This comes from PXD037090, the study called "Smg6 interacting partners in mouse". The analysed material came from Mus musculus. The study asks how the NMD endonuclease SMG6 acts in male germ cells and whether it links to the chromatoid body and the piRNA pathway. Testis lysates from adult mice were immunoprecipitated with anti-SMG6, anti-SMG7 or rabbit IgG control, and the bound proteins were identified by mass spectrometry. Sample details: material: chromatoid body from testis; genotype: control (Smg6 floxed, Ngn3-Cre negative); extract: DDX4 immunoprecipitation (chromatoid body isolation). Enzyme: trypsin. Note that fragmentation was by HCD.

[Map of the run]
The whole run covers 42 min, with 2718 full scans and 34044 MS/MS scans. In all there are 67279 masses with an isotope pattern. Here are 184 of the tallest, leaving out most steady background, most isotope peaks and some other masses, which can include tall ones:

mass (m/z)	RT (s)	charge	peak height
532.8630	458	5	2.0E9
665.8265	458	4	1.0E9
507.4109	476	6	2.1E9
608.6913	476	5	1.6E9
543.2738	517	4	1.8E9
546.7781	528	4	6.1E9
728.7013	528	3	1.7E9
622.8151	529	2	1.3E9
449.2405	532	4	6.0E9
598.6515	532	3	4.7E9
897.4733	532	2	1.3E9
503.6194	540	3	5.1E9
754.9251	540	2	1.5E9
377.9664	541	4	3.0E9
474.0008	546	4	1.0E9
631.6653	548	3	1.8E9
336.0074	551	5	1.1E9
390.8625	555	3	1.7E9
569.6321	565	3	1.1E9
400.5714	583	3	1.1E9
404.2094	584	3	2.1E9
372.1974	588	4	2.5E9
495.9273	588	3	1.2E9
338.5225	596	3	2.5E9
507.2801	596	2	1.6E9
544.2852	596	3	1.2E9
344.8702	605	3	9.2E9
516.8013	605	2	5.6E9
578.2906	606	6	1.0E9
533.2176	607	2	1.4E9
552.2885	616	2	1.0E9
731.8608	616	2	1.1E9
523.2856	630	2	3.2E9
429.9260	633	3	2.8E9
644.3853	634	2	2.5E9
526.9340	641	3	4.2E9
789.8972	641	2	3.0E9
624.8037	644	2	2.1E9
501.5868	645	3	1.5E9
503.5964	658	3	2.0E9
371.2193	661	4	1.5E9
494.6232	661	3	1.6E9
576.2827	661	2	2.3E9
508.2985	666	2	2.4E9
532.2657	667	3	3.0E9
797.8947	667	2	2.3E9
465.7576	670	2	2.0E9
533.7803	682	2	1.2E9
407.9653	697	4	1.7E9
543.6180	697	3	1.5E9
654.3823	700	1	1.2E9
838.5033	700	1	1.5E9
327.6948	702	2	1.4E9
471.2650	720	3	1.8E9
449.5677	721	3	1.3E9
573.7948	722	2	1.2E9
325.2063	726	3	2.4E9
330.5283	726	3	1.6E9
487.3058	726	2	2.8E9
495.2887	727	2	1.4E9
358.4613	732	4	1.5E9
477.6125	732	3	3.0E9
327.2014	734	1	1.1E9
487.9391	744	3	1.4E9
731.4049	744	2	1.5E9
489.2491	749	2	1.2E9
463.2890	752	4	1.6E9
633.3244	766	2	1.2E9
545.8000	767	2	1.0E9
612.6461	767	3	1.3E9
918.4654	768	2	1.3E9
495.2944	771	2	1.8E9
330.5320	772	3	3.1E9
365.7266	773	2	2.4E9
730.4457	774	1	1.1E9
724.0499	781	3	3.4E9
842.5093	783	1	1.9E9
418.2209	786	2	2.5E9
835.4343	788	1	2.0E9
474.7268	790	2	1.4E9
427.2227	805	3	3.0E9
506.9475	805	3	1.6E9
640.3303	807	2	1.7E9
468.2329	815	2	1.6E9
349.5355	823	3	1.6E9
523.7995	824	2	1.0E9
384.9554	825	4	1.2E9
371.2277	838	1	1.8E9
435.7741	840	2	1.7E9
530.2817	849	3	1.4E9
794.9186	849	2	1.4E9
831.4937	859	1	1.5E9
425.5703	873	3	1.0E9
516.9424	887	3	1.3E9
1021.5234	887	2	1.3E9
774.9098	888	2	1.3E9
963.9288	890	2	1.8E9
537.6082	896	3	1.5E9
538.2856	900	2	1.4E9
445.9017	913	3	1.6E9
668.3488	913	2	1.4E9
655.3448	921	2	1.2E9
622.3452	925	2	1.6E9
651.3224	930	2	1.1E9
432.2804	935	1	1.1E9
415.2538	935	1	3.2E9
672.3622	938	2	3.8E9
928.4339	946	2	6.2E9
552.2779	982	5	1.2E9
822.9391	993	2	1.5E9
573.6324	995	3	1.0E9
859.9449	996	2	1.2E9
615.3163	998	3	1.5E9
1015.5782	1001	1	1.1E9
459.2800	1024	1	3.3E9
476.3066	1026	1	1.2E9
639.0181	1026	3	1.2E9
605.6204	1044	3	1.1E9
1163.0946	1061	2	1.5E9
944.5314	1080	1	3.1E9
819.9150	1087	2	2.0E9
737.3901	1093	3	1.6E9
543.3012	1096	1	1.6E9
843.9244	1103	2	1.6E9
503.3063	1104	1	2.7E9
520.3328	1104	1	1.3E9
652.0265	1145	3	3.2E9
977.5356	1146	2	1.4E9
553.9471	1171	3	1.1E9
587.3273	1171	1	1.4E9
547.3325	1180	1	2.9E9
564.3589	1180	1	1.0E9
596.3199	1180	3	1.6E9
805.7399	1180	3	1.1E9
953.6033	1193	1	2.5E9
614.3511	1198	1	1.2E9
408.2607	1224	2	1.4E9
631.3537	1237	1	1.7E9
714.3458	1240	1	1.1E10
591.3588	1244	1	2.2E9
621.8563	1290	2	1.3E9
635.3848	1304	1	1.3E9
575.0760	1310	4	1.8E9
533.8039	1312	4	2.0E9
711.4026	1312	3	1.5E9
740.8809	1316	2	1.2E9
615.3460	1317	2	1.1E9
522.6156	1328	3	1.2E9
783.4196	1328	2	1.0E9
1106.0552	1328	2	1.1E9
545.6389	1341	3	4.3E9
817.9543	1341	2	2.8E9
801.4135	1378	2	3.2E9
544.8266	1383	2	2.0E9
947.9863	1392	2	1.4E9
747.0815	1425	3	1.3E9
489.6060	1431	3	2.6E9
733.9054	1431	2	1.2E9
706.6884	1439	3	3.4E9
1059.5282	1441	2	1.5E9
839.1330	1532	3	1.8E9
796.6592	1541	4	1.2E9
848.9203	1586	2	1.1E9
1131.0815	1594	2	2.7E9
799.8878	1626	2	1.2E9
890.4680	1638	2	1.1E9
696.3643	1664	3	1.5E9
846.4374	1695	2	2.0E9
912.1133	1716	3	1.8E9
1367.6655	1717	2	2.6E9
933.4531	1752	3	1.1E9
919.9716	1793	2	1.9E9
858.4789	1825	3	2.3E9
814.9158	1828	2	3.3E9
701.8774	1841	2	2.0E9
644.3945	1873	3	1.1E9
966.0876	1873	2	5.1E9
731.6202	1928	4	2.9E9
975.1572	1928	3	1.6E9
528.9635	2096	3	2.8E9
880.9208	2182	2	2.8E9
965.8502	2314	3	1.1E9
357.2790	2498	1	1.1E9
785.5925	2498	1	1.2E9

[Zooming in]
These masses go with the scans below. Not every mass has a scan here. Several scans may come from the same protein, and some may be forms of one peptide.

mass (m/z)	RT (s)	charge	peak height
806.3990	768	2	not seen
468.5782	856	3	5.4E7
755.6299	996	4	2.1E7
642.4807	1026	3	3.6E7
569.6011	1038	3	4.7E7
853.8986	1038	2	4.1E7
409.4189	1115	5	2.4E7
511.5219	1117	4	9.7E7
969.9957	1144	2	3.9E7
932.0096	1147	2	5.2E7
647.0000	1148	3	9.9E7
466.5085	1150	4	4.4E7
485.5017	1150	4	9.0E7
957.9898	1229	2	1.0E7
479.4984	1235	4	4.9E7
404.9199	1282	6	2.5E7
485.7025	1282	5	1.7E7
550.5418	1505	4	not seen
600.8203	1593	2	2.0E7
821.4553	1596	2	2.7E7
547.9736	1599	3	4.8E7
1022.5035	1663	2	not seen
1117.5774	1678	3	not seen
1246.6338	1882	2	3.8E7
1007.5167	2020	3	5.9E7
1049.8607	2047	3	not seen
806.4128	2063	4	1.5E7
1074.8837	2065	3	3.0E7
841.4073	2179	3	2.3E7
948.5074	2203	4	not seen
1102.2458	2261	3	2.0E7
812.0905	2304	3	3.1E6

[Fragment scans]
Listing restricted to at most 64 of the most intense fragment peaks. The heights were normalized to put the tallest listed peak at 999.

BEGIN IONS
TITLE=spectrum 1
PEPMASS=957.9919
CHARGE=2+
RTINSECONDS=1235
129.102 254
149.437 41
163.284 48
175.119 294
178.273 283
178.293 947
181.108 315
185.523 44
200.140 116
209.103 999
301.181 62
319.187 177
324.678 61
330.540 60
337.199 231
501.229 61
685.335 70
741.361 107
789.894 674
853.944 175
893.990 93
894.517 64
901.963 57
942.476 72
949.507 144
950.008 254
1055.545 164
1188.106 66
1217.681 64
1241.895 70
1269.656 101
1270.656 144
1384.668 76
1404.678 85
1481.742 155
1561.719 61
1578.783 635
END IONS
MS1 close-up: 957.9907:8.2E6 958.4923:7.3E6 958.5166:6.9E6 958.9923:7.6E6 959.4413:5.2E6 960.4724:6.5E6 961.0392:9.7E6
Putative peptide: HAKPPDVDLKEFFTDR
Confidence: 99%
Annotated peaks:
- 175.119: y1 +R
- 685.335: y5
- 942.476: y7 +KE
- 1055.545: y8 +L
- 1269.656: y10 +VD
- 1384.668: y11 +D
- 1481.742: y12 +P
- 741.361: y12²⁺
- 1578.783: y13 +P
- 789.894: y13²⁺
- 853.944: y14²⁺ +K
- 209.103: b2 +HA
- 337.199: b3 +K
- 319.187: b3-H2O
- 181.108: a2
- 200.140: AK internal
- 1270.656: y10 13C

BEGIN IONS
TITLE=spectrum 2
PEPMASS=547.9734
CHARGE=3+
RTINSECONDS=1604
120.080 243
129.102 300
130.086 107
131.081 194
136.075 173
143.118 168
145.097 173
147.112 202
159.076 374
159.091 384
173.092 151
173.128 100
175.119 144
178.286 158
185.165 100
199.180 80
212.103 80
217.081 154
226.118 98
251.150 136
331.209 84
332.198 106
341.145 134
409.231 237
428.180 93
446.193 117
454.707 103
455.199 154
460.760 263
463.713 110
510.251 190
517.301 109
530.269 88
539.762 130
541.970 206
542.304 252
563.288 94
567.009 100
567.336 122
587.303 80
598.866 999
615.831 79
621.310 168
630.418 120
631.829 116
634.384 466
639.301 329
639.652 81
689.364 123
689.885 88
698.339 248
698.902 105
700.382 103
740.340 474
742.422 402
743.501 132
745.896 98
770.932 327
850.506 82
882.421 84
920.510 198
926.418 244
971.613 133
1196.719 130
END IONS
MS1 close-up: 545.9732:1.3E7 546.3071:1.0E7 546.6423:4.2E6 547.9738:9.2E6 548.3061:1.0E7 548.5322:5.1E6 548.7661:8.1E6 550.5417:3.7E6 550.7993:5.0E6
Putative peptide: TGSEAPQDLLEKLIK
Confidence: 99%
Annotated peaks:
- 147.112: y1 +K
- 630.418: y5
- 743.501: y6 +L
- 971.613: y8 +DL
- 1196.719: y10 +PQ
- 598.866: y10²⁺
- 634.384: y11²⁺ +A
- 698.902: y12²⁺ +E
- 742.422: y13²⁺ +S
- 770.932: y14²⁺ +G
- 159.076: b2 +TG
- 129.102: y1-H2O
- 130.086: y1-NH3
- 428.180: b5-H2O
- 131.081: a2
- 541.970: p-H2O³⁺
- 341.145: PQD internal
- 542.304: p-H2O³⁺ 13C

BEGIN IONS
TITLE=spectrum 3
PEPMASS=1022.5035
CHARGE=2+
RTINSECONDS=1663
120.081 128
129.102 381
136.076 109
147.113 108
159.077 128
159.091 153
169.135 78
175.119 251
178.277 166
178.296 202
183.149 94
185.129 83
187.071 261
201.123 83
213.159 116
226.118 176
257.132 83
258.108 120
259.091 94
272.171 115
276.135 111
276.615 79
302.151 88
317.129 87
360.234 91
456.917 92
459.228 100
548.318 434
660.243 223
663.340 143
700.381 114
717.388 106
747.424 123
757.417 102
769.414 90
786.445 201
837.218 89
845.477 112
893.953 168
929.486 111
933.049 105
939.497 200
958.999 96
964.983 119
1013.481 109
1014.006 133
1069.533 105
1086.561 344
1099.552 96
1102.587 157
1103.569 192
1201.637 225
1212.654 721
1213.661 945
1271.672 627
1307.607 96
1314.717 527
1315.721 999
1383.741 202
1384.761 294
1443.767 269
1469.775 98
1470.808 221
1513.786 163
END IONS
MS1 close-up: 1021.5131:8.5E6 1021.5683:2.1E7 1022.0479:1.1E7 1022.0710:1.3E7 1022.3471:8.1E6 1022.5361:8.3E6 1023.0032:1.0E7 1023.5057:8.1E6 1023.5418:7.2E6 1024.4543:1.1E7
Putative peptide: DAASGEEIGKFYLDLYPR
Confidence: 99%
Annotated peaks:
- 175.119: y1 +R
- 272.171: y2 +P
- 548.318: y4 +LY
- 663.340: y5 +D
- 939.497: y7 +YL
- 1086.561: y8 +F
- 1271.672: y10 +GK
- 1384.761: y11 +I
- 1513.786: y12 +E
- 893.953: y15²⁺ +SGE
- 964.983: y17²⁺ +AA
- 187.071: b2 +DA
- 258.108: b3 +A
- 660.243: b7
- 1069.533: y8-NH3
- 159.077: a2
- 120.081: immonium F
- 136.076: immonium Y

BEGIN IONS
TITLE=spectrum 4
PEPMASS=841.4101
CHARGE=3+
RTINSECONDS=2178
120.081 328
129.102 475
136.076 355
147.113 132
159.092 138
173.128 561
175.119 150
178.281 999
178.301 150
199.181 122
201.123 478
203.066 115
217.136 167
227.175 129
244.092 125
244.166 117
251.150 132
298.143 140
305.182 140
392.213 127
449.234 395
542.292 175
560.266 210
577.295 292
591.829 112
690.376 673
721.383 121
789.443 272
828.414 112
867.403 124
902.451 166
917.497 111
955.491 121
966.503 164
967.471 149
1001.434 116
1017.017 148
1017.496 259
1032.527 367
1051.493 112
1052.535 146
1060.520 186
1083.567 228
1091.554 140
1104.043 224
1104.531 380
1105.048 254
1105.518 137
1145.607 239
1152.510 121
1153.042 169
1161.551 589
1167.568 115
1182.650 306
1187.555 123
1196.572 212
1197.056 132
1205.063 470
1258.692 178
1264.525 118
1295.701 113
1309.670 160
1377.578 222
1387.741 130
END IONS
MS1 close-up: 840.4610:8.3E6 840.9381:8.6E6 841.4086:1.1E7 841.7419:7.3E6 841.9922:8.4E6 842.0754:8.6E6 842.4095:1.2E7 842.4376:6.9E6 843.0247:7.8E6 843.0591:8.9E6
Putative peptide: LSDSSTEFMHEIIDQVLQGSTGK
Confidence: 99%
Annotated peaks:
- 147.113: y1 +K
- 305.182: y3 +TG
- 392.213: y4 +S
- 449.234: y5 +G
- 577.295: y6 +Q
- 690.376: y7 +L
- 789.443: y8 +V
- 917.497: y9 +Q
- 1032.527: y10 +D
- 1145.607: y11 +I
- 1258.692: y12 +I
- 1387.741: y13 +E
- 828.414: y15²⁺ +MH
- 1017.017: y18²⁺ +TEF
- 1060.520: y19²⁺ +S
- 1104.043: y20²⁺ +S
- 1161.551: y21²⁺ +D
- 1205.063: y22²⁺ +S
- 201.123: b2 +LS
- 1264.525: b11
- 1377.578: b12 +I
- 129.102: y1-H2O
- 560.266: y6-NH3
- 1153.042: y21-NH3²⁺
- 1196.572: y22-NH3²⁺
- 298.143: b3-H2O
- 173.128: a2
- 199.181: II-CO internal
- 203.066: SD internal
- 227.175: II internal
- 244.092: DQ internal
- 120.081: immonium F

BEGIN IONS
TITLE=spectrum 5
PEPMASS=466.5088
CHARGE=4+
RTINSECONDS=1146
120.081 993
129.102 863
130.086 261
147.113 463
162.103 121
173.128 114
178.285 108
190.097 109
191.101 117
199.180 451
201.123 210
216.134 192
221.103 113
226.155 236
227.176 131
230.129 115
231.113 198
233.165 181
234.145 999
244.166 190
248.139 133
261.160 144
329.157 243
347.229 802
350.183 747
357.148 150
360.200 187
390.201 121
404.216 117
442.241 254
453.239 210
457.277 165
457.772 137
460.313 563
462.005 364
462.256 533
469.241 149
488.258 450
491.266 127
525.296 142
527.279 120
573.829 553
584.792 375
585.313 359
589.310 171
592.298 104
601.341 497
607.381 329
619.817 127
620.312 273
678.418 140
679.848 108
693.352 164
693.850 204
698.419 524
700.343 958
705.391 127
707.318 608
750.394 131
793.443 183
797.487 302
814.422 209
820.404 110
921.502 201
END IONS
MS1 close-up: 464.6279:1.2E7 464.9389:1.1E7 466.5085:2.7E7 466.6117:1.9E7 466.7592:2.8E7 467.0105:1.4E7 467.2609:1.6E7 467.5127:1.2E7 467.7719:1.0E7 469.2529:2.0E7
Putative peptide: QFLGRDPKQDAFLLSK
Confidence: 99%
Annotated peaks:
- 147.113: y1 +K
- 234.145: y2 +S
- 347.229: y3 +L
- 460.313: y4 +L
- 607.381: y5 +F
- 678.418: y6 +A
- 793.443: y7 +D
- 921.502: y8 +Q
- 573.829: y10²⁺ +PK
- 814.422: b7
- 129.102: y1-H2O
- 130.086: y1-NH3
- 216.134: y2-H2O
- 585.313: b5-NH3
- 700.343: b6-NH3
- 350.183: b6-H2O²⁺
- 527.279: b9-NH3²⁺
- 584.792: b10-NH3²⁺
- 619.817: b11-H2O²⁺
- 620.312: b11-NH3²⁺
- 693.352: b12-H2O²⁺
- 693.850: b12-NH3²⁺
- 248.139: a2
- 462.005: p-H2O⁴⁺
- 462.256: p-NH3⁴⁺
- 173.128: LS-CO internal
- 199.180: LL-CO internal
- 201.123: LS internal
- 226.155: PK internal
- 227.176: LL internal
- 233.165: FL-CO internal
- 261.160: FL internal
- 329.157: GRD internal
- 442.241: LGRD internal
- 469.241: DPKQ internal
- 120.081: immonium F
Probable co-eluting peptide: LRLDSIVIQQGR [z=3] - y3 360.200, y4 488.258, y5 601.341, b6 698.419, b7 797.487

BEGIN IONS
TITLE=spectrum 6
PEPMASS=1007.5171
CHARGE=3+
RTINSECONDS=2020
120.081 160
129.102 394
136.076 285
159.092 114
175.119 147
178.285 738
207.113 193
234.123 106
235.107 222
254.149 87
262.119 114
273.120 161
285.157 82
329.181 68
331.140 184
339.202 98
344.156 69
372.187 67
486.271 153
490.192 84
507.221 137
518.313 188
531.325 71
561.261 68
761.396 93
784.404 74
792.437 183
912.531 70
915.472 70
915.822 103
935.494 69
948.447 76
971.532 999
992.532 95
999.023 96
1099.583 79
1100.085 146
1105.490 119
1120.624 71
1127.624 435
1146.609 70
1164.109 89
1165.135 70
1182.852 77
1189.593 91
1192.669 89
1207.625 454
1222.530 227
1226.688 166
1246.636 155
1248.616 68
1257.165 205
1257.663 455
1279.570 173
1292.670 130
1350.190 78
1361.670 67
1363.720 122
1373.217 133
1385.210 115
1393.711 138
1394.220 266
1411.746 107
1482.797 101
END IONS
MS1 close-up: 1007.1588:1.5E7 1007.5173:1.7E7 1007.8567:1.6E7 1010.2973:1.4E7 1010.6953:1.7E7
Putative peptide: YASNAVSESMIREVAGQVGVPLQDLMVR via the M+1 peak
Confidence: 98%
Annotated peaks:
- 175.119: y1 +R
- 518.313: y4 +LMV
- 761.396: y6 +QD
- 971.532: y8 +PL
- 486.271: y8²⁺
- 1127.624: y10 +GV
- 1226.688: y11 +V
- 1482.797: y14 +AGQ
- 1099.583: y20²⁺
- 1164.109: y21²⁺ +E
- 1207.625: y22²⁺ +S
- 1257.165: y23²⁺ +V
- 1292.670: y24²⁺ +A
- 235.107: b2 +YA
- 507.221: b5 +SNA
- 490.192: b5-NH3
- 207.113: a2
- 254.149: GVP internal
- 273.120: ASN internal
- 285.157: NAV internal
- 339.202: PLQ internal
- 344.156: ASNA internal
- 372.187: SNAV internal
- 136.076: immonium Y
- 1100.085: y20²⁺ 13C
- 1257.663: y23²⁺ 13C

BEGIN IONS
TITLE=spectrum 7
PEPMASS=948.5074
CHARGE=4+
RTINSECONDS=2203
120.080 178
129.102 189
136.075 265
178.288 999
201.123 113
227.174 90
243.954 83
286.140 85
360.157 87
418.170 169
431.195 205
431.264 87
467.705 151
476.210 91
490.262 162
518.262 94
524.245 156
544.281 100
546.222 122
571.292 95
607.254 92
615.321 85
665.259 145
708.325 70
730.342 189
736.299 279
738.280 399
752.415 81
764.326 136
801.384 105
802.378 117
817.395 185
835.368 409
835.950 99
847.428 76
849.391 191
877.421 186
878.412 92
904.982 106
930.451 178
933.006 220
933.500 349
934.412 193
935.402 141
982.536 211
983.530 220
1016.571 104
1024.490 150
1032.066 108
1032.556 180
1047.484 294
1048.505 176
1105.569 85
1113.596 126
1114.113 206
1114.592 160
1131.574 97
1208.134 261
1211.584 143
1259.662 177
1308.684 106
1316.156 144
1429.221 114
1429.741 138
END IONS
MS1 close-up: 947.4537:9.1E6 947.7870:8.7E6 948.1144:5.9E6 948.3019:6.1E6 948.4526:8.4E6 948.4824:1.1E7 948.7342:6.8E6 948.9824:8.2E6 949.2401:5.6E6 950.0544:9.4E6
Putative peptide: not identified

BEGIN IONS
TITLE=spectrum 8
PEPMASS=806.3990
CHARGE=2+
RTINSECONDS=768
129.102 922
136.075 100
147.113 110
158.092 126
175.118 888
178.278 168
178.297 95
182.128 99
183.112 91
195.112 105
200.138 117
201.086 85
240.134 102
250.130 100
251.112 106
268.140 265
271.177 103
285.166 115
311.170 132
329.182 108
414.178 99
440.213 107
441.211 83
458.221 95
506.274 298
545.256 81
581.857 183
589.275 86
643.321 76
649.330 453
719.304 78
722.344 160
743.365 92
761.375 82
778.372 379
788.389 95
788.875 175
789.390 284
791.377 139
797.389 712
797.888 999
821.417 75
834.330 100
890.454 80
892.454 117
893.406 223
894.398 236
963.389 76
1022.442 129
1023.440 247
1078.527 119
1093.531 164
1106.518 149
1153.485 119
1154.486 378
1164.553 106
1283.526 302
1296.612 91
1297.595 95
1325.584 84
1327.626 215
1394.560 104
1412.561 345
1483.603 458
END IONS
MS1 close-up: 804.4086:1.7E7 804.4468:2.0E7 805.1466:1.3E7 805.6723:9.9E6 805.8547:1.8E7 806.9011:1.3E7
Putative peptide: QRYASNAVSESMIR
Confidence: 99%
Annotated peaks:
- 175.118: y1 +R
- 506.274: y4 +SMI
- 722.344: y6 +SE
- 821.417: y7 +V
- 892.454: y8 +A
- 1093.531: y10 +SN
- 1164.553: y11 +A
- 1327.626: y12 +Y
- 285.166: b2 +QR
- 791.377: b7
- 890.454: b8 +V
- 1106.518: b10 +SE
- 158.092: y1-NH3
- 271.177: y2-NH3
- 268.140: b2-NH3
- 589.275: b5-NH3
- 545.256: b10-NH3²⁺
- 1078.527: a10
- 797.389: p-H2O²⁺
- 797.888: p-NH3²⁺
- 136.075: immonium Y
Probable co-eluting peptide: KAEEMEDEPFTER [z=2] - b2 200.138, b3 329.182, b4 458.221, y5 649.330, y6 778.372, y8 1022.442, y9 1153.485

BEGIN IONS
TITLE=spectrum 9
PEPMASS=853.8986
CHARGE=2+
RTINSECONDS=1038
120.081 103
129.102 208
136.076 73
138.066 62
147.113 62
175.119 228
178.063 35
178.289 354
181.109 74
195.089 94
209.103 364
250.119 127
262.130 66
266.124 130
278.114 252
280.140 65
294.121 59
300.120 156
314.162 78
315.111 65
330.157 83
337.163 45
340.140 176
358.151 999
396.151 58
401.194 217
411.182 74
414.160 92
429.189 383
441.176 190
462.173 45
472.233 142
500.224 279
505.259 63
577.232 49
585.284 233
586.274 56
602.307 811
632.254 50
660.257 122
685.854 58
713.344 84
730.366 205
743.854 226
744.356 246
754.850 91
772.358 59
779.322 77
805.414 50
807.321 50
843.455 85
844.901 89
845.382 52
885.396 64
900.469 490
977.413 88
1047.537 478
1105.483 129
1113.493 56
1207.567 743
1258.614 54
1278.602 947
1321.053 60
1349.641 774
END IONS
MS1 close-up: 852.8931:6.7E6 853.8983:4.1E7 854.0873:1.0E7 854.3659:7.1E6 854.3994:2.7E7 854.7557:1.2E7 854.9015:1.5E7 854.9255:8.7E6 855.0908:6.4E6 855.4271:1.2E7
Putative peptide: YGHAAC[Carbamidomethyl]FGLQPGC[Carbamidomethyl]LR
Confidence: 99%
Annotated peaks:
- 175.119: y1 +R
- 505.259: y4 +GC[Carbamidomethyl]L
- 602.307: y5 +P
- 730.366: y6 +Q
- 843.455: y7 +L
- 900.469: y8 +G
- 1047.537: y9 +F
- 1207.567: y10 +C[Carbamidomethyl]
- 1278.602: y11 +A
- 1349.641: y12 +A
- 743.854: y13²⁺ +H
- 772.358: y14²⁺ +G
- 358.151: b3 +YGH
- 429.189: b4 +A
- 500.224: b5 +A
- 660.257: b6 +C[Carbamidomethyl]
- 807.321: b7 +F
- 1105.483: b10 +GLQ
- 585.284: y5-NH3
- 713.344: y6-NH3
- 340.140: b3-H2O
- 411.182: b4-H2O
- 330.157: a3
- 401.194: a4
- 472.233: a5
- 779.322: a7
- 844.901: p-H2O²⁺
- 845.382: p-NH3²⁺
- 181.109: HA-CO internal
- 195.089: GH internal
- 209.103: HA internal
- 266.124: GHA internal
- 280.140: HAA internal
- 315.111: PGC[Carbamidomethyl] internal
- 337.163: GHAA internal
- 120.081: immonium F
- 136.076: immonium Y
- 744.356: y13²⁺ 13C

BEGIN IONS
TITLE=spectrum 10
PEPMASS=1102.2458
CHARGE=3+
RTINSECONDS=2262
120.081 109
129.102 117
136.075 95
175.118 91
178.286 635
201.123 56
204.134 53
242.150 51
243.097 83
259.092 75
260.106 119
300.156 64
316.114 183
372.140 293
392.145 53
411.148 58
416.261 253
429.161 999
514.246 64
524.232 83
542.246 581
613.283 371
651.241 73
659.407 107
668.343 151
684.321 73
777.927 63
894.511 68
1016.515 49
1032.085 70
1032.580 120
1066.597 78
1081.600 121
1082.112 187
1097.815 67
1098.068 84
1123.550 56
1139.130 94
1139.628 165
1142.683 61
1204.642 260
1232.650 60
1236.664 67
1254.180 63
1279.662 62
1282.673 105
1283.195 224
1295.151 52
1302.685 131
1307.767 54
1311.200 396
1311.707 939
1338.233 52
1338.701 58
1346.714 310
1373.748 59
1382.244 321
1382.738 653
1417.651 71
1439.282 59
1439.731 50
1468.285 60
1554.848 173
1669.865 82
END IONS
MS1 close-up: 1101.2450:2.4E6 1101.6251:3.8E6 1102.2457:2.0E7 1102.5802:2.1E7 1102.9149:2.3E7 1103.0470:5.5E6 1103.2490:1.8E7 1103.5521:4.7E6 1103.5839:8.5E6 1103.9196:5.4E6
Putative peptide: [Acetyl]-AEEGIAAGGVMDVNTALQEVLKTALIHDGLAR
Confidence: 99%
Annotated peaks:
- 175.118: y1 +R
- 416.261: y4 +GLA
- 668.343: y6 +HD
- 894.511: y8 +LI
- 1066.597: y10 +TA
- 1307.767: y12 +LK
- 1032.085: y19²⁺
- 1081.600: y20²⁺ +V
- 1139.130: y21²⁺ +D
- 1204.642: y22²⁺ +M
- 1254.180: y23²⁺ +V
- 1282.673: y24²⁺ +G
- 1311.200: y25²⁺ +G
- 1346.714: y26²⁺ +A
- 1382.244: y27²⁺ +A
- 243.097: b2 +[Acetyl]-AE
- 372.140: b3 +E
- 429.161: b4 +G
- 542.246: b5 +I
- 613.283: b6 +A
- 684.321: b7 +A
- 1302.685: y25-NH3²⁺
- 1338.233: y26-NH3²⁺
- 1373.748: y27-NH3²⁺
- 411.148: b4-H2O
- 524.232: b5-H2O
- 514.246: a5
- 242.150: LQ internal
- 259.092: EE internal
- 300.156: EGI internal
- 316.114: EEG internal
- 1032.580: y19²⁺ 13C
- 1139.628: y21²⁺ 13C
- 1311.707: y25²⁺ 13C
- 1382.738: y27²⁺ 13C

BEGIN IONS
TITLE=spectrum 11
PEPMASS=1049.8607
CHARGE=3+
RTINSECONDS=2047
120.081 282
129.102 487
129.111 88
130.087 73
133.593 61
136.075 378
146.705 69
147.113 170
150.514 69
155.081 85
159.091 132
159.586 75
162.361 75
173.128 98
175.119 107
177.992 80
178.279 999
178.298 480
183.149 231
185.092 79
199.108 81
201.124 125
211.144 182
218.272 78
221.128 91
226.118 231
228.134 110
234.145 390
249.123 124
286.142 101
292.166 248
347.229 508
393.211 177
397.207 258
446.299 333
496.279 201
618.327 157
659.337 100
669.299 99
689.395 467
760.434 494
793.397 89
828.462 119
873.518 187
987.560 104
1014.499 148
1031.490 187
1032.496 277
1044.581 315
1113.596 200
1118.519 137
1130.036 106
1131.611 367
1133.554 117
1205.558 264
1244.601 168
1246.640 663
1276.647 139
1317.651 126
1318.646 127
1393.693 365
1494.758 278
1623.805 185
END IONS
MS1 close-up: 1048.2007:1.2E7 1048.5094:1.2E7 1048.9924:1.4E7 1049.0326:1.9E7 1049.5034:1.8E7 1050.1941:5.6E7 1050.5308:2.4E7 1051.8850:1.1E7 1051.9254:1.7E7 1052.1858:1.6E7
Putative peptide: YKTPQPIGEVYFTETFDSGNLAGWVLSK
Confidence: 99%
Annotated peaks:
- 147.113: y1 +K
- 234.145: y2 +S
- 347.229: y3 +L
- 446.299: y4 +V
- 689.395: y6 +GW
- 760.434: y7 +A
- 873.518: y8 +L
- 987.560: y9 +N
- 1044.581: y10 +G
- 1131.611: y11 +S
- 1246.640: y12 +D
- 1393.693: y13 +F
- 1494.758: y14 +T
- 1623.805: y15 +E
- 292.166: b2 +YK
- 393.211: b3 +T
- 618.327: b5 +PQ
- 828.462: b7 +PI
- 1113.596: b10 +GEV
- 1276.647: b11 +Y
- 129.102: y1-H2O
- 130.087: y1-NH3
- 173.128: LS-CO internal
- 183.149: PI-CO internal
- 199.108: TP internal
- 201.124: LS internal
- 211.144: PI internal
- 221.128: FT-CO internal
- 226.118: PQ internal
- 228.134: NL internal
- 249.123: FT internal
- 397.207: PIGE internal
- 496.279: PIGEV internal
- 659.337: PIGEVY internal
- 120.081: immonium F
- 136.075: immonium Y
- 159.091: immonium W

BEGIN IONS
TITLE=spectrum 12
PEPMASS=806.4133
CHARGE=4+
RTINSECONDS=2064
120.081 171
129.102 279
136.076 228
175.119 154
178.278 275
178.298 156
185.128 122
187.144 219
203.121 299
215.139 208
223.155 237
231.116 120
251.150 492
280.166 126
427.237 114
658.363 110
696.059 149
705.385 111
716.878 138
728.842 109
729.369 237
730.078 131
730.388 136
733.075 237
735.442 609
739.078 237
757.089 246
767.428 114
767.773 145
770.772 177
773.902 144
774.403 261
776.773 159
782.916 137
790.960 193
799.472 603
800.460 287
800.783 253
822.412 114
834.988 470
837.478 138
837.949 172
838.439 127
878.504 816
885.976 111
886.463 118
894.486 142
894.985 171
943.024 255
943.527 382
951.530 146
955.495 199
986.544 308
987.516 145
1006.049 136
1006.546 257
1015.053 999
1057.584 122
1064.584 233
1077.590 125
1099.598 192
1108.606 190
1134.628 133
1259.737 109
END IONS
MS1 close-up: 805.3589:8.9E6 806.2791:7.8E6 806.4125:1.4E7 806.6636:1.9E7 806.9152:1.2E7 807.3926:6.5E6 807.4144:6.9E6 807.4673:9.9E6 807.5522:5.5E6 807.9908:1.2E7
Putative peptide: MVTLYDNEEVGSESAQGAQSLLTELILRR
Confidence: 90%
Annotated peaks:
- 175.119: y1 +R
- 735.442: y13²⁺
- 799.472: y14²⁺ +Q
- 834.988: y15²⁺ +A
- 878.504: y16²⁺ +S
- 943.024: y17²⁺ +E
- 986.544: y18²⁺ +S
- 1015.053: y19²⁺ +G
- 1064.584: y20²⁺ +V
- 231.116: b2 +MV
- 790.960: y14-NH3²⁺
- 1006.049: y19-H2O²⁺
- 1006.546: y19-NH3²⁺
- 427.237: b4-H2O
- 203.121: a2
- 187.144: TL-CO internal
- 215.139: TL internal
- 136.076: immonium Y
- 943.527: y17²⁺ 13C

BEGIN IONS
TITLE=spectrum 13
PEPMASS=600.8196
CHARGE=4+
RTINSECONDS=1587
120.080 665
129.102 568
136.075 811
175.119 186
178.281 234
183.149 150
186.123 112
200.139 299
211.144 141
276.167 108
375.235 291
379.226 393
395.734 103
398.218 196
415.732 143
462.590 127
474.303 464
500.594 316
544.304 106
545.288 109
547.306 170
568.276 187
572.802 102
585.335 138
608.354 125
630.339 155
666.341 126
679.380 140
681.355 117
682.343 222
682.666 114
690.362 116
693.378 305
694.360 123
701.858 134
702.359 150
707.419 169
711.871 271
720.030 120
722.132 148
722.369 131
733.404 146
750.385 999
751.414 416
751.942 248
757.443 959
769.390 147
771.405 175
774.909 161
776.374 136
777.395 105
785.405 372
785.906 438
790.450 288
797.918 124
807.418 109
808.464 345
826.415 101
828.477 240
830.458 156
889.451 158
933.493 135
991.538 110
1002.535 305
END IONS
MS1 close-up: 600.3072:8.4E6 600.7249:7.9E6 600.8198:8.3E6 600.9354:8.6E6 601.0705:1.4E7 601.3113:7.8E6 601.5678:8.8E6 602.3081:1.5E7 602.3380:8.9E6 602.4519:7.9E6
Putative peptide: YRVDQNLLKEYFPMQVVTR via the M+1 peak
Confidence: 99%
Annotated peaks:
- 175.119: y1 +R
- 276.167: y2 +T
- 375.235: y3 +V
- 474.303: y4 +V
- 733.404: y6 +MQ
- 830.458: y7 +P
- 415.732: y7²⁺
- 933.493: y15²⁺
- 776.374: b6
- 889.451: b7 +L
- 1002.535: b8 +L
- 630.339: b10²⁺ +KE
- 711.871: b11²⁺ +Y
- 785.405: b12²⁺ +F
- 585.335: y5-NH3
- 690.362: y11-H2O²⁺
- 568.276: KEYF internal
- 120.080: immonium F
- 136.075: immonium Y
- 785.906: b12²⁺ 13C

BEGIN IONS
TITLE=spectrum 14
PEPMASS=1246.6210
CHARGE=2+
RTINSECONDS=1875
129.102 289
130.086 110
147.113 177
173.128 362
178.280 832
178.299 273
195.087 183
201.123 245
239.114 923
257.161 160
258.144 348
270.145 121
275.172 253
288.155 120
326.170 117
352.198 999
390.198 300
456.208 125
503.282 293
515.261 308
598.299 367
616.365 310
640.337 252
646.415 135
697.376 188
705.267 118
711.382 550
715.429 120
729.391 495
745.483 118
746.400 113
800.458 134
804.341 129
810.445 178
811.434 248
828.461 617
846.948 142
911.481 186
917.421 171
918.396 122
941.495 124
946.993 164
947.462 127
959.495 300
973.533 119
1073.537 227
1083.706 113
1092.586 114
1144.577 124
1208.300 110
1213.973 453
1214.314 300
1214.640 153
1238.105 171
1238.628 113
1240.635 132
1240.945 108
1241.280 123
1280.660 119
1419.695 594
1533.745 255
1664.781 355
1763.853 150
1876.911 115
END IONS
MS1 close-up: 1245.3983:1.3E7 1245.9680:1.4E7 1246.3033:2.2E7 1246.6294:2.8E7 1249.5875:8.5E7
Putative peptide: THLYTLVMNPDDTFEVLIDQK
Confidence: 99%
Annotated peaks:
- 147.113: y1 +K
- 275.172: y2 +Q
- 390.198: y3 +D
- 503.282: y4 +I
- 616.365: y5 +L
- 715.429: y6 +V
- 1092.586: y9 +TFE
- 1419.695: y12 +PDD
- 1533.745: y13 +N
- 1664.781: y14 +M
- 1763.853: y15 +V
- 239.114: b2 +TH
- 352.198: b3 +L
- 515.261: b4 +Y
- 729.391: b6 +TL
- 828.461: b7 +V
- 959.495: b8 +M
- 1073.537: b9 +N
- 129.102: y1-H2O
- 130.086: y1-NH3
- 257.161: y2-H2O
- 258.144: y2-NH3
- 973.533: y8-H2O
- 598.299: b5-H2O
- 711.382: b6-H2O
- 810.445: b7-H2O
- 941.495: b8-H2O
- 1238.105: p-NH3²⁺
- 705.267: PDDTFE internal

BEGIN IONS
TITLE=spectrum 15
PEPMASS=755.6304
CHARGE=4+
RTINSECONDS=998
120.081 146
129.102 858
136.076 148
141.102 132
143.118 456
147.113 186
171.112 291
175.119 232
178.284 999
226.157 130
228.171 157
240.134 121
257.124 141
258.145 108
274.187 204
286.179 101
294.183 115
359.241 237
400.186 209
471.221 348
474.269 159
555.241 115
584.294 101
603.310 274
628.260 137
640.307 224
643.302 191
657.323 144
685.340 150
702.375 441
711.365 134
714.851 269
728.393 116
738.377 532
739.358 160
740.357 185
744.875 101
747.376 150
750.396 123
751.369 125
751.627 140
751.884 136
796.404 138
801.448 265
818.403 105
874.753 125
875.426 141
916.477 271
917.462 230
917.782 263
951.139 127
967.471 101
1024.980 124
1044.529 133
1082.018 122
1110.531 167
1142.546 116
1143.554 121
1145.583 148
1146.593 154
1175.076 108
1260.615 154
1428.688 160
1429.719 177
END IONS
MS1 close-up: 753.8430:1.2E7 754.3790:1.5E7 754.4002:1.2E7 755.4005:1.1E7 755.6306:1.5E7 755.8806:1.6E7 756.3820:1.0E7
Putative peptide: AVVKEGSVSPKEDGAHPADTQDVVEDALR
Confidence: 99%
Annotated peaks:
- 175.119: y1 +R
- 359.241: y3 +AL
- 474.269: y4 +D
- 603.310: y5 +E
- 702.375: y6 +V
- 801.448: y7 +V
- 916.477: y8 +D
- 1044.529: y9 +Q
- 1145.583: y10 +T
- 1260.615: y11 +D
- 1428.688: y13 +PA
- 714.851: y13²⁺
- 1082.018: y20²⁺
- 1175.076: y22²⁺ +VS
- 874.753: y25³⁺ +EGS
- 917.462: y26³⁺ +K
- 171.112: b2 +AV
- 796.404: b16²⁺
- 740.357: b22³⁺
- 685.340: y6-NH3
- 657.323: y12-H2O²⁺
- 1024.980: y19-NH3²⁺
- 143.118: a2
- 751.369: p-NH3⁴⁺
- 628.260: PADTQD internal
- 751.627: p-NH3⁴⁺ 13C
- 751.884: p-NH3⁴⁺ 13C2
- 1146.593: y10 13C

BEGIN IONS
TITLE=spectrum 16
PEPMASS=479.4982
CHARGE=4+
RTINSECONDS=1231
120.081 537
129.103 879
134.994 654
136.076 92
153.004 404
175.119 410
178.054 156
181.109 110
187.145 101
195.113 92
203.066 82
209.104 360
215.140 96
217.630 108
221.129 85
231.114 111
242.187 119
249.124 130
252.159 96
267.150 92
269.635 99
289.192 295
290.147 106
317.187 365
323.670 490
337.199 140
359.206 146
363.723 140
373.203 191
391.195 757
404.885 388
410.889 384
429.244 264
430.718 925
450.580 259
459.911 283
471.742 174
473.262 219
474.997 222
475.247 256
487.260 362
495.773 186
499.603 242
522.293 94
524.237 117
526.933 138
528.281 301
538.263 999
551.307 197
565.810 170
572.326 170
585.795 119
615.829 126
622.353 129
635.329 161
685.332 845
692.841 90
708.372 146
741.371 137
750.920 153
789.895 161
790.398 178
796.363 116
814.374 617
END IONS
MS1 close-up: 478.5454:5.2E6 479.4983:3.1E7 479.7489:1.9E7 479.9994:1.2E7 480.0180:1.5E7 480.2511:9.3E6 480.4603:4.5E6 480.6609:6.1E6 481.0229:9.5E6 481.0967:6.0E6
Same neutral mass as scan 1, at another charge and at about the same time. The peaks in common include that scan's b2, b3, y1, y5, y12²⁺ and y13²⁺.
Putative peptide: HAKPPDVDLKEFFTDR
Confidence: 99%
Annotated peaks:
- 175.119: y1 +R
- 290.147: y2 +D
- 391.195: y3 +T
- 538.263: y4 +F
- 269.635: y4²⁺
- 685.332: y5 +F
- 814.374: y6 +E
- 471.742: y7²⁺ +K
- 528.281: y8²⁺ +L
- 585.795: y9²⁺ +D
- 635.329: y10²⁺ +V
- 692.841: y11²⁺ +D
- 741.371: y12²⁺ +P
- 789.895: y13²⁺ +P
- 526.933: y13³⁺
- 209.104: b2 +HA
- 337.199: b3 +K
- 217.630: b4²⁺ +P
- 323.670: b6²⁺ +PD
- 373.203: b7²⁺ +V
- 430.718: b8²⁺ +D
- 487.260: b9²⁺ +L
- 551.307: b10²⁺ +K
- 615.829: b11²⁺ +E
- 410.889: b11³⁺
- 459.911: b12³⁺ +F
- 796.363: y6-H2O
- 181.109: a2
- 474.997: p-H2O⁴⁺
- 475.247: p-NH3⁴⁺
- 195.113: PP internal
- 221.129: FT-CO internal
- 231.114: FT-H2O internal
- 242.187: LK internal
- 249.124: FT internal
- 524.237: PPDVD internal
- 120.081: immonium F
- 790.398: y13²⁺ 13C

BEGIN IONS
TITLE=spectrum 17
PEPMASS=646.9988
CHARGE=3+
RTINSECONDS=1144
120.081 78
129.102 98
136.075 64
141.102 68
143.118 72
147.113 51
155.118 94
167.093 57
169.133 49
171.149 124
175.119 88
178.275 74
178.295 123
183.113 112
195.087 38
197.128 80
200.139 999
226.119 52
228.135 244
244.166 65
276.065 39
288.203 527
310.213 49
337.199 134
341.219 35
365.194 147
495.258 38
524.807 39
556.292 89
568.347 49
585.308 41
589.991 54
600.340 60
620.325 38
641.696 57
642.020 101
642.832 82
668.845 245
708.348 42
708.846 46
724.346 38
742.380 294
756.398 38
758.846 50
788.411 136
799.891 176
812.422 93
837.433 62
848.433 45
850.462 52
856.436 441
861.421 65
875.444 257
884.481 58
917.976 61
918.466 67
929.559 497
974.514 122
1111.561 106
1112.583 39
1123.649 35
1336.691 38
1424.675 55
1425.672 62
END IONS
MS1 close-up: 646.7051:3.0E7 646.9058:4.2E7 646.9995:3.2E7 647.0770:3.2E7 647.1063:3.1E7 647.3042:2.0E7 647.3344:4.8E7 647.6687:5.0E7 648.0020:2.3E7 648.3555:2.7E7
Putative peptide: NILDFPQHVSPC[Carbamidomethyl]KDIR
Confidence: 99%
Annotated peaks:
- 175.119: y1 +R
- 288.203: y2 +I
- 788.411: y6
- 875.444: y7 +S
- 974.514: y8 +V
- 1111.561: y9 +H
- 556.292: y9²⁺
- 620.325: y10²⁺ +Q
- 1336.691: y11 +P
- 668.845: y11²⁺
- 742.380: y12²⁺ +F
- 799.891: y13²⁺ +D
- 856.436: y14²⁺ +L
- 228.135: b2 +NI
- 341.219: b3 +L
- 585.308: b5-H2O
- 200.139: a2
- 226.119: PQ internal
- 365.194: QHV internal
- 120.081: immonium F

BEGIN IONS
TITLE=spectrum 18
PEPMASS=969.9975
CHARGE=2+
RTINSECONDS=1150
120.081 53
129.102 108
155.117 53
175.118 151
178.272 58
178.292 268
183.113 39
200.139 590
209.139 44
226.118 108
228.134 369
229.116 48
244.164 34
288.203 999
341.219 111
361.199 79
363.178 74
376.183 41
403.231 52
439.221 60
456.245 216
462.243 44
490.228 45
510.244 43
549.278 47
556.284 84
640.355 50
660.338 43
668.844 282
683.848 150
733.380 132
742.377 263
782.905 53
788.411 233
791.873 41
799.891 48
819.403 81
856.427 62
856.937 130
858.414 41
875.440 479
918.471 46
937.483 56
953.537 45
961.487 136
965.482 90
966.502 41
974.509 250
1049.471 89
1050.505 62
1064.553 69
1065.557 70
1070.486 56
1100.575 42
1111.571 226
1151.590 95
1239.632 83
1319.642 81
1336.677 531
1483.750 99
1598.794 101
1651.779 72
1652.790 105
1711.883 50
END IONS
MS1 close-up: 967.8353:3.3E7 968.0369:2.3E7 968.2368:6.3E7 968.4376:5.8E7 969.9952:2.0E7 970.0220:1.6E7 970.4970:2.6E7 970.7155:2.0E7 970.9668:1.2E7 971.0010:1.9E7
The same neutral mass as scan 17, at another charge and at about the same time. The peaks in common include that scan's y8, y9, y9²⁺, y11, y11²⁺, y12²⁺, y13²⁺ and y14²⁺.
Putative peptide: NILDFPQHVSPC[Carbamidomethyl]KDIR
Confidence: 99%
Annotated peaks:
- 175.118: y1 +R
- 288.203: y2 +I
- 403.231: y3 +D
- 788.411: y6 +PC[Carbamidomethyl]K
- 875.440: y7 +S
- 974.509: y8 +V
- 1111.571: y9 +H
- 556.284: y9²⁺
- 1239.632: y10 +Q
- 1336.677: y11 +P
- 668.844: y11²⁺
- 1483.750: y12 +F
- 742.377: y12²⁺
- 1598.794: y13 +D
- 799.891: y13²⁺
- 856.427: y14²⁺ +L
- 228.134: b2 +NI
- 341.219: b3 +L
- 456.245: b4 +D
- 965.482: b8
- 1064.553: b9 +V
- 1151.590: b10 +S
- 1651.779: b14
- 858.414: y7-NH3
- 1319.642: y11-NH3
- 660.338: y11-NH3²⁺
- 733.380: y12-H2O²⁺
- 439.221: b4-NH3
- 200.139: a2
- 961.487: p-NH3²⁺
- 226.118: PQ internal
- 229.116: LD internal
- 363.178: PQH internal
- 462.243: PQHV internal
- 510.244: FPQH internal
- 549.278: PQHVS internal
- 120.081: immonium F
- 1065.557: b9 13C
- 1652.790: b14 13C

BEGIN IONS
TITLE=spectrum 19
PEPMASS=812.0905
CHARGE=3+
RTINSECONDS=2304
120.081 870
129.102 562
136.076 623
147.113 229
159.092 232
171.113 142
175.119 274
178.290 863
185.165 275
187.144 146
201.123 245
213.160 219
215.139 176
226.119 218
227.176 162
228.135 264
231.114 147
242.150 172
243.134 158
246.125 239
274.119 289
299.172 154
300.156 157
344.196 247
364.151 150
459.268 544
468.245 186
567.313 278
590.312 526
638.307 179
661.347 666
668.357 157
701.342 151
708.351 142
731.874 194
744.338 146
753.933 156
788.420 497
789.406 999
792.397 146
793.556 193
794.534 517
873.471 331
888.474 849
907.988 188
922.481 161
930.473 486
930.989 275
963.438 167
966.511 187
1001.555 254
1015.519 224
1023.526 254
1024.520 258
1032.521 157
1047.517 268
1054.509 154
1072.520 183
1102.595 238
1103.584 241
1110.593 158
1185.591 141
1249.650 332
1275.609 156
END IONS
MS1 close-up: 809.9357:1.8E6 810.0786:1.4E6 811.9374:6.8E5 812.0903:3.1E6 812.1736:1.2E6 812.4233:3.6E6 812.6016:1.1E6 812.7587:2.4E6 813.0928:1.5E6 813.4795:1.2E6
Putative peptide: SWQDNIQTVLFTLVQAMGQVR
Confidence: 99%
Annotated peaks:
- 175.119: y1 +R
- 459.268: y4 +GQV
- 590.312: y5 +M
- 661.347: y6 +A
- 789.406: y7 +Q
- 888.474: y8 +V
- 1001.555: y9 +L
- 1102.595: y10 +T
- 274.119: b2 +SW
- 744.338: b6
- 1072.520: b9 +QTV
- 1185.591: b10 +L
- 1054.509: b9-H2O
- 246.125: a2
- 299.172: VQA internal
- 120.081: immonium F
- 159.092: immonium W

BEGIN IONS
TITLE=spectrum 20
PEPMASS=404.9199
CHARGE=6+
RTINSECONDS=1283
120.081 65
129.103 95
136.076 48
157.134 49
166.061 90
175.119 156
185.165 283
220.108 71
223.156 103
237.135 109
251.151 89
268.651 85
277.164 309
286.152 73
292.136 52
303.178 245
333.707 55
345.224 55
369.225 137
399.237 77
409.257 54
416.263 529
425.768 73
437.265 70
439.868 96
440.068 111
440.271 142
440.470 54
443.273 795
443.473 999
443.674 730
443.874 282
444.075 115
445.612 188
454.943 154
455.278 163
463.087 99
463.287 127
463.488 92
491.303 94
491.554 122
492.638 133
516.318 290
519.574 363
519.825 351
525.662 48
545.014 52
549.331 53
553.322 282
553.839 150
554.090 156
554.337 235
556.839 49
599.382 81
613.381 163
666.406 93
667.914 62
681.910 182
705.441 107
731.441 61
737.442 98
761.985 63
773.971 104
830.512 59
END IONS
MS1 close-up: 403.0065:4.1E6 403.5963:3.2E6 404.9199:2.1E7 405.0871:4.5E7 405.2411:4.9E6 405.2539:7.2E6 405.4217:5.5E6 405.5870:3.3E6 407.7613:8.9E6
Putative peptide: LVHIERPILRIPHLAIHLQR
Confidence: 90%
Annotated peaks:
- 175.119: y1 +R
- 303.178: y2 +Q
- 416.263: y3 +L
- 553.322: y4 +H
- 277.164: y4²⁺
- 666.406: y5 +I
- 333.707: y5²⁺
- 737.442: y6 +A
- 369.225: y6²⁺
- 425.768: y7²⁺ +L
- 525.662: b13³⁺
- 286.152: y2-NH3
- 399.237: y3-NH3
- 268.651: y4-NH3²⁺
- 830.512: y14-NH3²⁺
- 185.165: a2

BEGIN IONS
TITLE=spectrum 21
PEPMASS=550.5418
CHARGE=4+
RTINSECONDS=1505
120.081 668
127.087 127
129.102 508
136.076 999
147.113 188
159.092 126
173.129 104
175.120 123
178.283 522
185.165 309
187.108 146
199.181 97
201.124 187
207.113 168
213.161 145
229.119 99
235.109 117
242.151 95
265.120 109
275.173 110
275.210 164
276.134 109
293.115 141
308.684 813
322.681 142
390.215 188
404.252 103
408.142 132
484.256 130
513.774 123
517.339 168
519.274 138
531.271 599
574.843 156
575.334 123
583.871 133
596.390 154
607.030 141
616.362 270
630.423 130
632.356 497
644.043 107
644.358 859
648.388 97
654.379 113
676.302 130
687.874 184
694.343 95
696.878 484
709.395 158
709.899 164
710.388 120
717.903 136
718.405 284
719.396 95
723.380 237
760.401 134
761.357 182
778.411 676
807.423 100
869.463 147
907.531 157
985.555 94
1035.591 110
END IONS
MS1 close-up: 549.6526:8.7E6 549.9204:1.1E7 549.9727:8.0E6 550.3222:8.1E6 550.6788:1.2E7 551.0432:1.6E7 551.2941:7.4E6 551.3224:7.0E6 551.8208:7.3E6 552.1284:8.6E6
Putative peptide: YRGPGIYEDLQNYILEKK
Confidence: 99%
Annotated peaks:
- 147.113: y1 +K
- 275.210: y2 +K
- 404.252: y3 +E
- 517.339: y4 +L
- 630.423: y5 +I
- 907.531: y7 +NY
- 1035.591: y8 +Q
- 574.843: y9²⁺ +L
- 632.356: y10²⁺ +D
- 696.878: y11²⁺ +E
- 778.411: y12²⁺ +Y
- 519.274: y12³⁺
- 531.271: b5
- 644.358: b6 +I
- 322.681: b6²⁺
- 807.423: b7 +Y
- 129.102: y1-H2O
- 687.874: y11-H2O²⁺
- 616.362: a6
- 201.124: DL-CO internal
- 229.119: DL internal
- 242.151: LQ internal
- 265.120: YE-CO internal
- 293.115: YE internal
- 408.142: YED internal
- 136.076: immonium Y

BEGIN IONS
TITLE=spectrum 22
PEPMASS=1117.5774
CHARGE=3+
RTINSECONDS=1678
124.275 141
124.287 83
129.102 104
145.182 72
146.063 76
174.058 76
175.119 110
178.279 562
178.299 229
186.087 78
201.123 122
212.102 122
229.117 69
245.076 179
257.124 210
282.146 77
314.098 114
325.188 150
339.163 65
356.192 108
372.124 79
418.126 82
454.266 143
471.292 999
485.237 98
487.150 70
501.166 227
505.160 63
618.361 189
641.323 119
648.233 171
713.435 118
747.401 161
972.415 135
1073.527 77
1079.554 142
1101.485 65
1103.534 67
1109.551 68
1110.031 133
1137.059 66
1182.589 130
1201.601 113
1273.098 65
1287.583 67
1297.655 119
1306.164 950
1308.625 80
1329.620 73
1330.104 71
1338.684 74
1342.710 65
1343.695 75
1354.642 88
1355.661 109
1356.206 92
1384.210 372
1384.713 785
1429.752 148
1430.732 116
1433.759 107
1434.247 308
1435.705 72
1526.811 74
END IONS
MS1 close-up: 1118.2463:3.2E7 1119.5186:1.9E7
Putative peptide: EVAGQVGVPLQDLMVRNDSPC[Carbamidomethyl]GTTIGPILASR
Confidence: 90%
Annotated peaks:
- 175.119: y1 +R
- 713.435: y7
- 1342.710: y13
- 1429.752: y14 +S
- 1079.554: y20²⁺
- 1137.059: y21²⁺ +D
- 1306.164: y24²⁺ +PLQ
- 1384.210: y26²⁺ +GV
- 1433.759: y27²⁺ +V
- 229.117: b2 +EV
- 485.237: b5 +AGQ
- 641.323: b7 +VG
- 1297.655: y24-NH3²⁺
- 282.146: b3-H2O
- 339.163: b4-H2O
- 201.123: a2
- 257.124: AGQ internal
- 356.192: VAGQ internal
- 1384.713: y26²⁺ 13C

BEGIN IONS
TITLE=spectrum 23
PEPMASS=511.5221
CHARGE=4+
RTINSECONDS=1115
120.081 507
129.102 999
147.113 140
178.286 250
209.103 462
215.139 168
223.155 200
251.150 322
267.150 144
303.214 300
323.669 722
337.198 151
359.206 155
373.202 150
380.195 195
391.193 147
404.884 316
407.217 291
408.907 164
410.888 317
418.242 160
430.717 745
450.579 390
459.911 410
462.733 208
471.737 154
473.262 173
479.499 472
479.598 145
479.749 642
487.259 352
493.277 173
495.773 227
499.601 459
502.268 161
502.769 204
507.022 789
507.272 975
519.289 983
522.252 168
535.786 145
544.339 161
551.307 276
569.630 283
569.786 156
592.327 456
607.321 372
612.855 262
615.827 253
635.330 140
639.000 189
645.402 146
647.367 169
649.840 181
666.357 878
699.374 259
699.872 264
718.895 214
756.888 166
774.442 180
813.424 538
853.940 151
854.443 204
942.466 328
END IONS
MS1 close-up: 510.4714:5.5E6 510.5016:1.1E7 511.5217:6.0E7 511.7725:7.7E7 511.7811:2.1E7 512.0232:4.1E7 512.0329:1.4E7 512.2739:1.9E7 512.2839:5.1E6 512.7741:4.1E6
Compared with scan 1, the neutral mass is about 128.09 Da heavier. Shared peaks include that scan's b2 and b3. Shifted by that mass, divided by the ion's charge: that scan's y1 to 303.214 (y2 here), y5 to 813.424 (y6 here), y13²⁺ to 853.940 (y14²⁺ here).
Putative peptide: HAKPPDVDLKEFFTDRK
Confidence: 99%
Annotated peaks:
- 147.113: y1 +K
- 303.214: y2 +R
- 418.242: y3 +D
- 519.289: y4 +T
- 666.357: y5 +F
- 813.424: y6 +F
- 407.217: y6²⁺
- 942.466: y7 +E
- 471.737: y7²⁺
- 535.786: y8²⁺ +K
- 592.327: y9²⁺ +L
- 649.840: y10²⁺ +D
- 699.374: y11²⁺ +V
- 756.888: y12²⁺ +D
- 853.940: y14²⁺ +PP
- 569.630: y14³⁺
- 209.103: b2 +HA
- 337.198: b3 +K
- 323.669: b6²⁺ +PPD
- 373.202: b7²⁺ +V
- 430.717: b8²⁺ +D
- 487.259: b9²⁺ +L
- 551.307: b10²⁺ +K
- 615.827: b11²⁺ +E
- 410.888: b11³⁺
- 459.911: b12³⁺ +F
- 129.102: y1-H2O
- 462.733: y7-H2O²⁺
- 507.022: p-H2O⁴⁺
- 120.081: immonium F
- 507.272: p-H2O⁴⁺ 13C
- 699.872: y11²⁺ 13C
- 854.443: y14²⁺ 13C

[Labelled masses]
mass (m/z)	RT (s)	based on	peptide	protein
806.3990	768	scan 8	QRYASNAVSESMIR	Dnpep
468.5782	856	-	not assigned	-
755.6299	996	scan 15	AVVKEGSVSPKEDGAHPADTQDVVEDALR	Tmx4
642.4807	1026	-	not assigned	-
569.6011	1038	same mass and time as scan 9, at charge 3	YGHAAC[Carbamidomethyl]FGLQPGC[Carbamidomethyl]LR	Thop1
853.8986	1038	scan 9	YGHAAC[Carbamidomethyl]FGLQPGC[Carbamidomethyl]LR	Thop1
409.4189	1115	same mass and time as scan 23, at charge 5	HAKPPDVDLKEFFTDRK	Clgn
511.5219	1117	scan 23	HAKPPDVDLKEFFTDRK	Clgn
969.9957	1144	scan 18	NILDFPQHVSPC[Carbamidomethyl]KDIR	Thop1
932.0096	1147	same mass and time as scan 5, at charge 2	QFLGRDPKQDAFLLSK	Thop1
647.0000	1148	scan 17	NILDFPQHVSPC[Carbamidomethyl]KDIR	Thop1
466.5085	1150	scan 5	QFLGRDPKQDAFLLSK	Thop1
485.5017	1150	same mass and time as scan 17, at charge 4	NILDFPQHVSPC[Carbamidomethyl]KDIR	Thop1
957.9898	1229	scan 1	HAKPPDVDLKEFFTDR	Clgn
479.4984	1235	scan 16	HAKPPDVDLKEFFTDR	Clgn
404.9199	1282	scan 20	LVHIERPILRIPHLAIHLQR	Dnpep
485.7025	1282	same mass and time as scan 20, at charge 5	LVHIERPILRIPHLAIHLQR	Dnpep
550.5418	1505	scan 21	YRGPGIYEDLQNYILEKK	Tmx4
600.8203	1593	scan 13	YRVDQNLLKEYFPMQVVTR via the M+1 peak	Thop1
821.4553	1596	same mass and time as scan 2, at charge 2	TGSEAPQDLLEKLIK	Thop1
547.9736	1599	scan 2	TGSEAPQDLLEKLIK	Thop1
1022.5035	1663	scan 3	DAASGEEIGKFYLDLYPR	Thop1
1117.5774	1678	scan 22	EVAGQVGVPLQDLMVRNDSPC[Carbamidomethyl]GTTIGPILASR	Dnpep
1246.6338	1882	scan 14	THLYTLVMNPDDTFEVLIDQK	Clgn
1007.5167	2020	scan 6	YASNAVSESMIREVAGQVGVPLQDLMVR via the M+1 peak	Dnpep
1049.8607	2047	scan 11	YKTPQPIGEVYFTETFDSGNLAGWVLSK	Clgn
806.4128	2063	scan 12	MVTLYDNEEVGSESAQGAQSLLTELILRR	Dnpep
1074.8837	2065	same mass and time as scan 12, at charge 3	MVTLYDNEEVGSESAQGAQSLLTELILRR	Dnpep
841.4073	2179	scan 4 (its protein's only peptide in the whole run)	LSDSSTEFMHEIIDQVLQGSTGK	Clmn (rests on one peptide)
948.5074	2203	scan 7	not assigned	-
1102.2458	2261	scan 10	[Acetyl]-AEEGIAAGGVMDVNTALQEVLKTALIHDGLAR	Rps12
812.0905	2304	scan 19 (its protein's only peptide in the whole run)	SWQDNIQTVLFTLVQAMGQVR	Smg1 (rests on one peptide)

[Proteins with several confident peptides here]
- Scans 1, 11, 14, 16 and 23: 4 peptides of Calmegin (Clgn, P52194). These scans cover residues 51-78 and 209-246 of its 611 residues.
- Scans 2, 3, 5, 9, 13, 17 and 18: 6 peptides of Thimet oligopeptidase (Thop1, Q8C1A5). These scans cover residues 80-95, 349-367, 401-418, 422-436, 527-541 and 660-675 of its 687 residues.
- Scans 6, 8, 12, 20 and 22: 5 peptides of Aspartyl aminopeptidase (Dnpep, Q9Z2W0). These scans cover residues 152-171, 292-320 and 377-422 of its 473 residues.
- Scans 15 and 21: 2 peptides of Thioredoxin-related transmembrane protein 4 (Tmx4, Q8C0L0). These scans cover residues 118-135 and 296-324 of its 335 residues.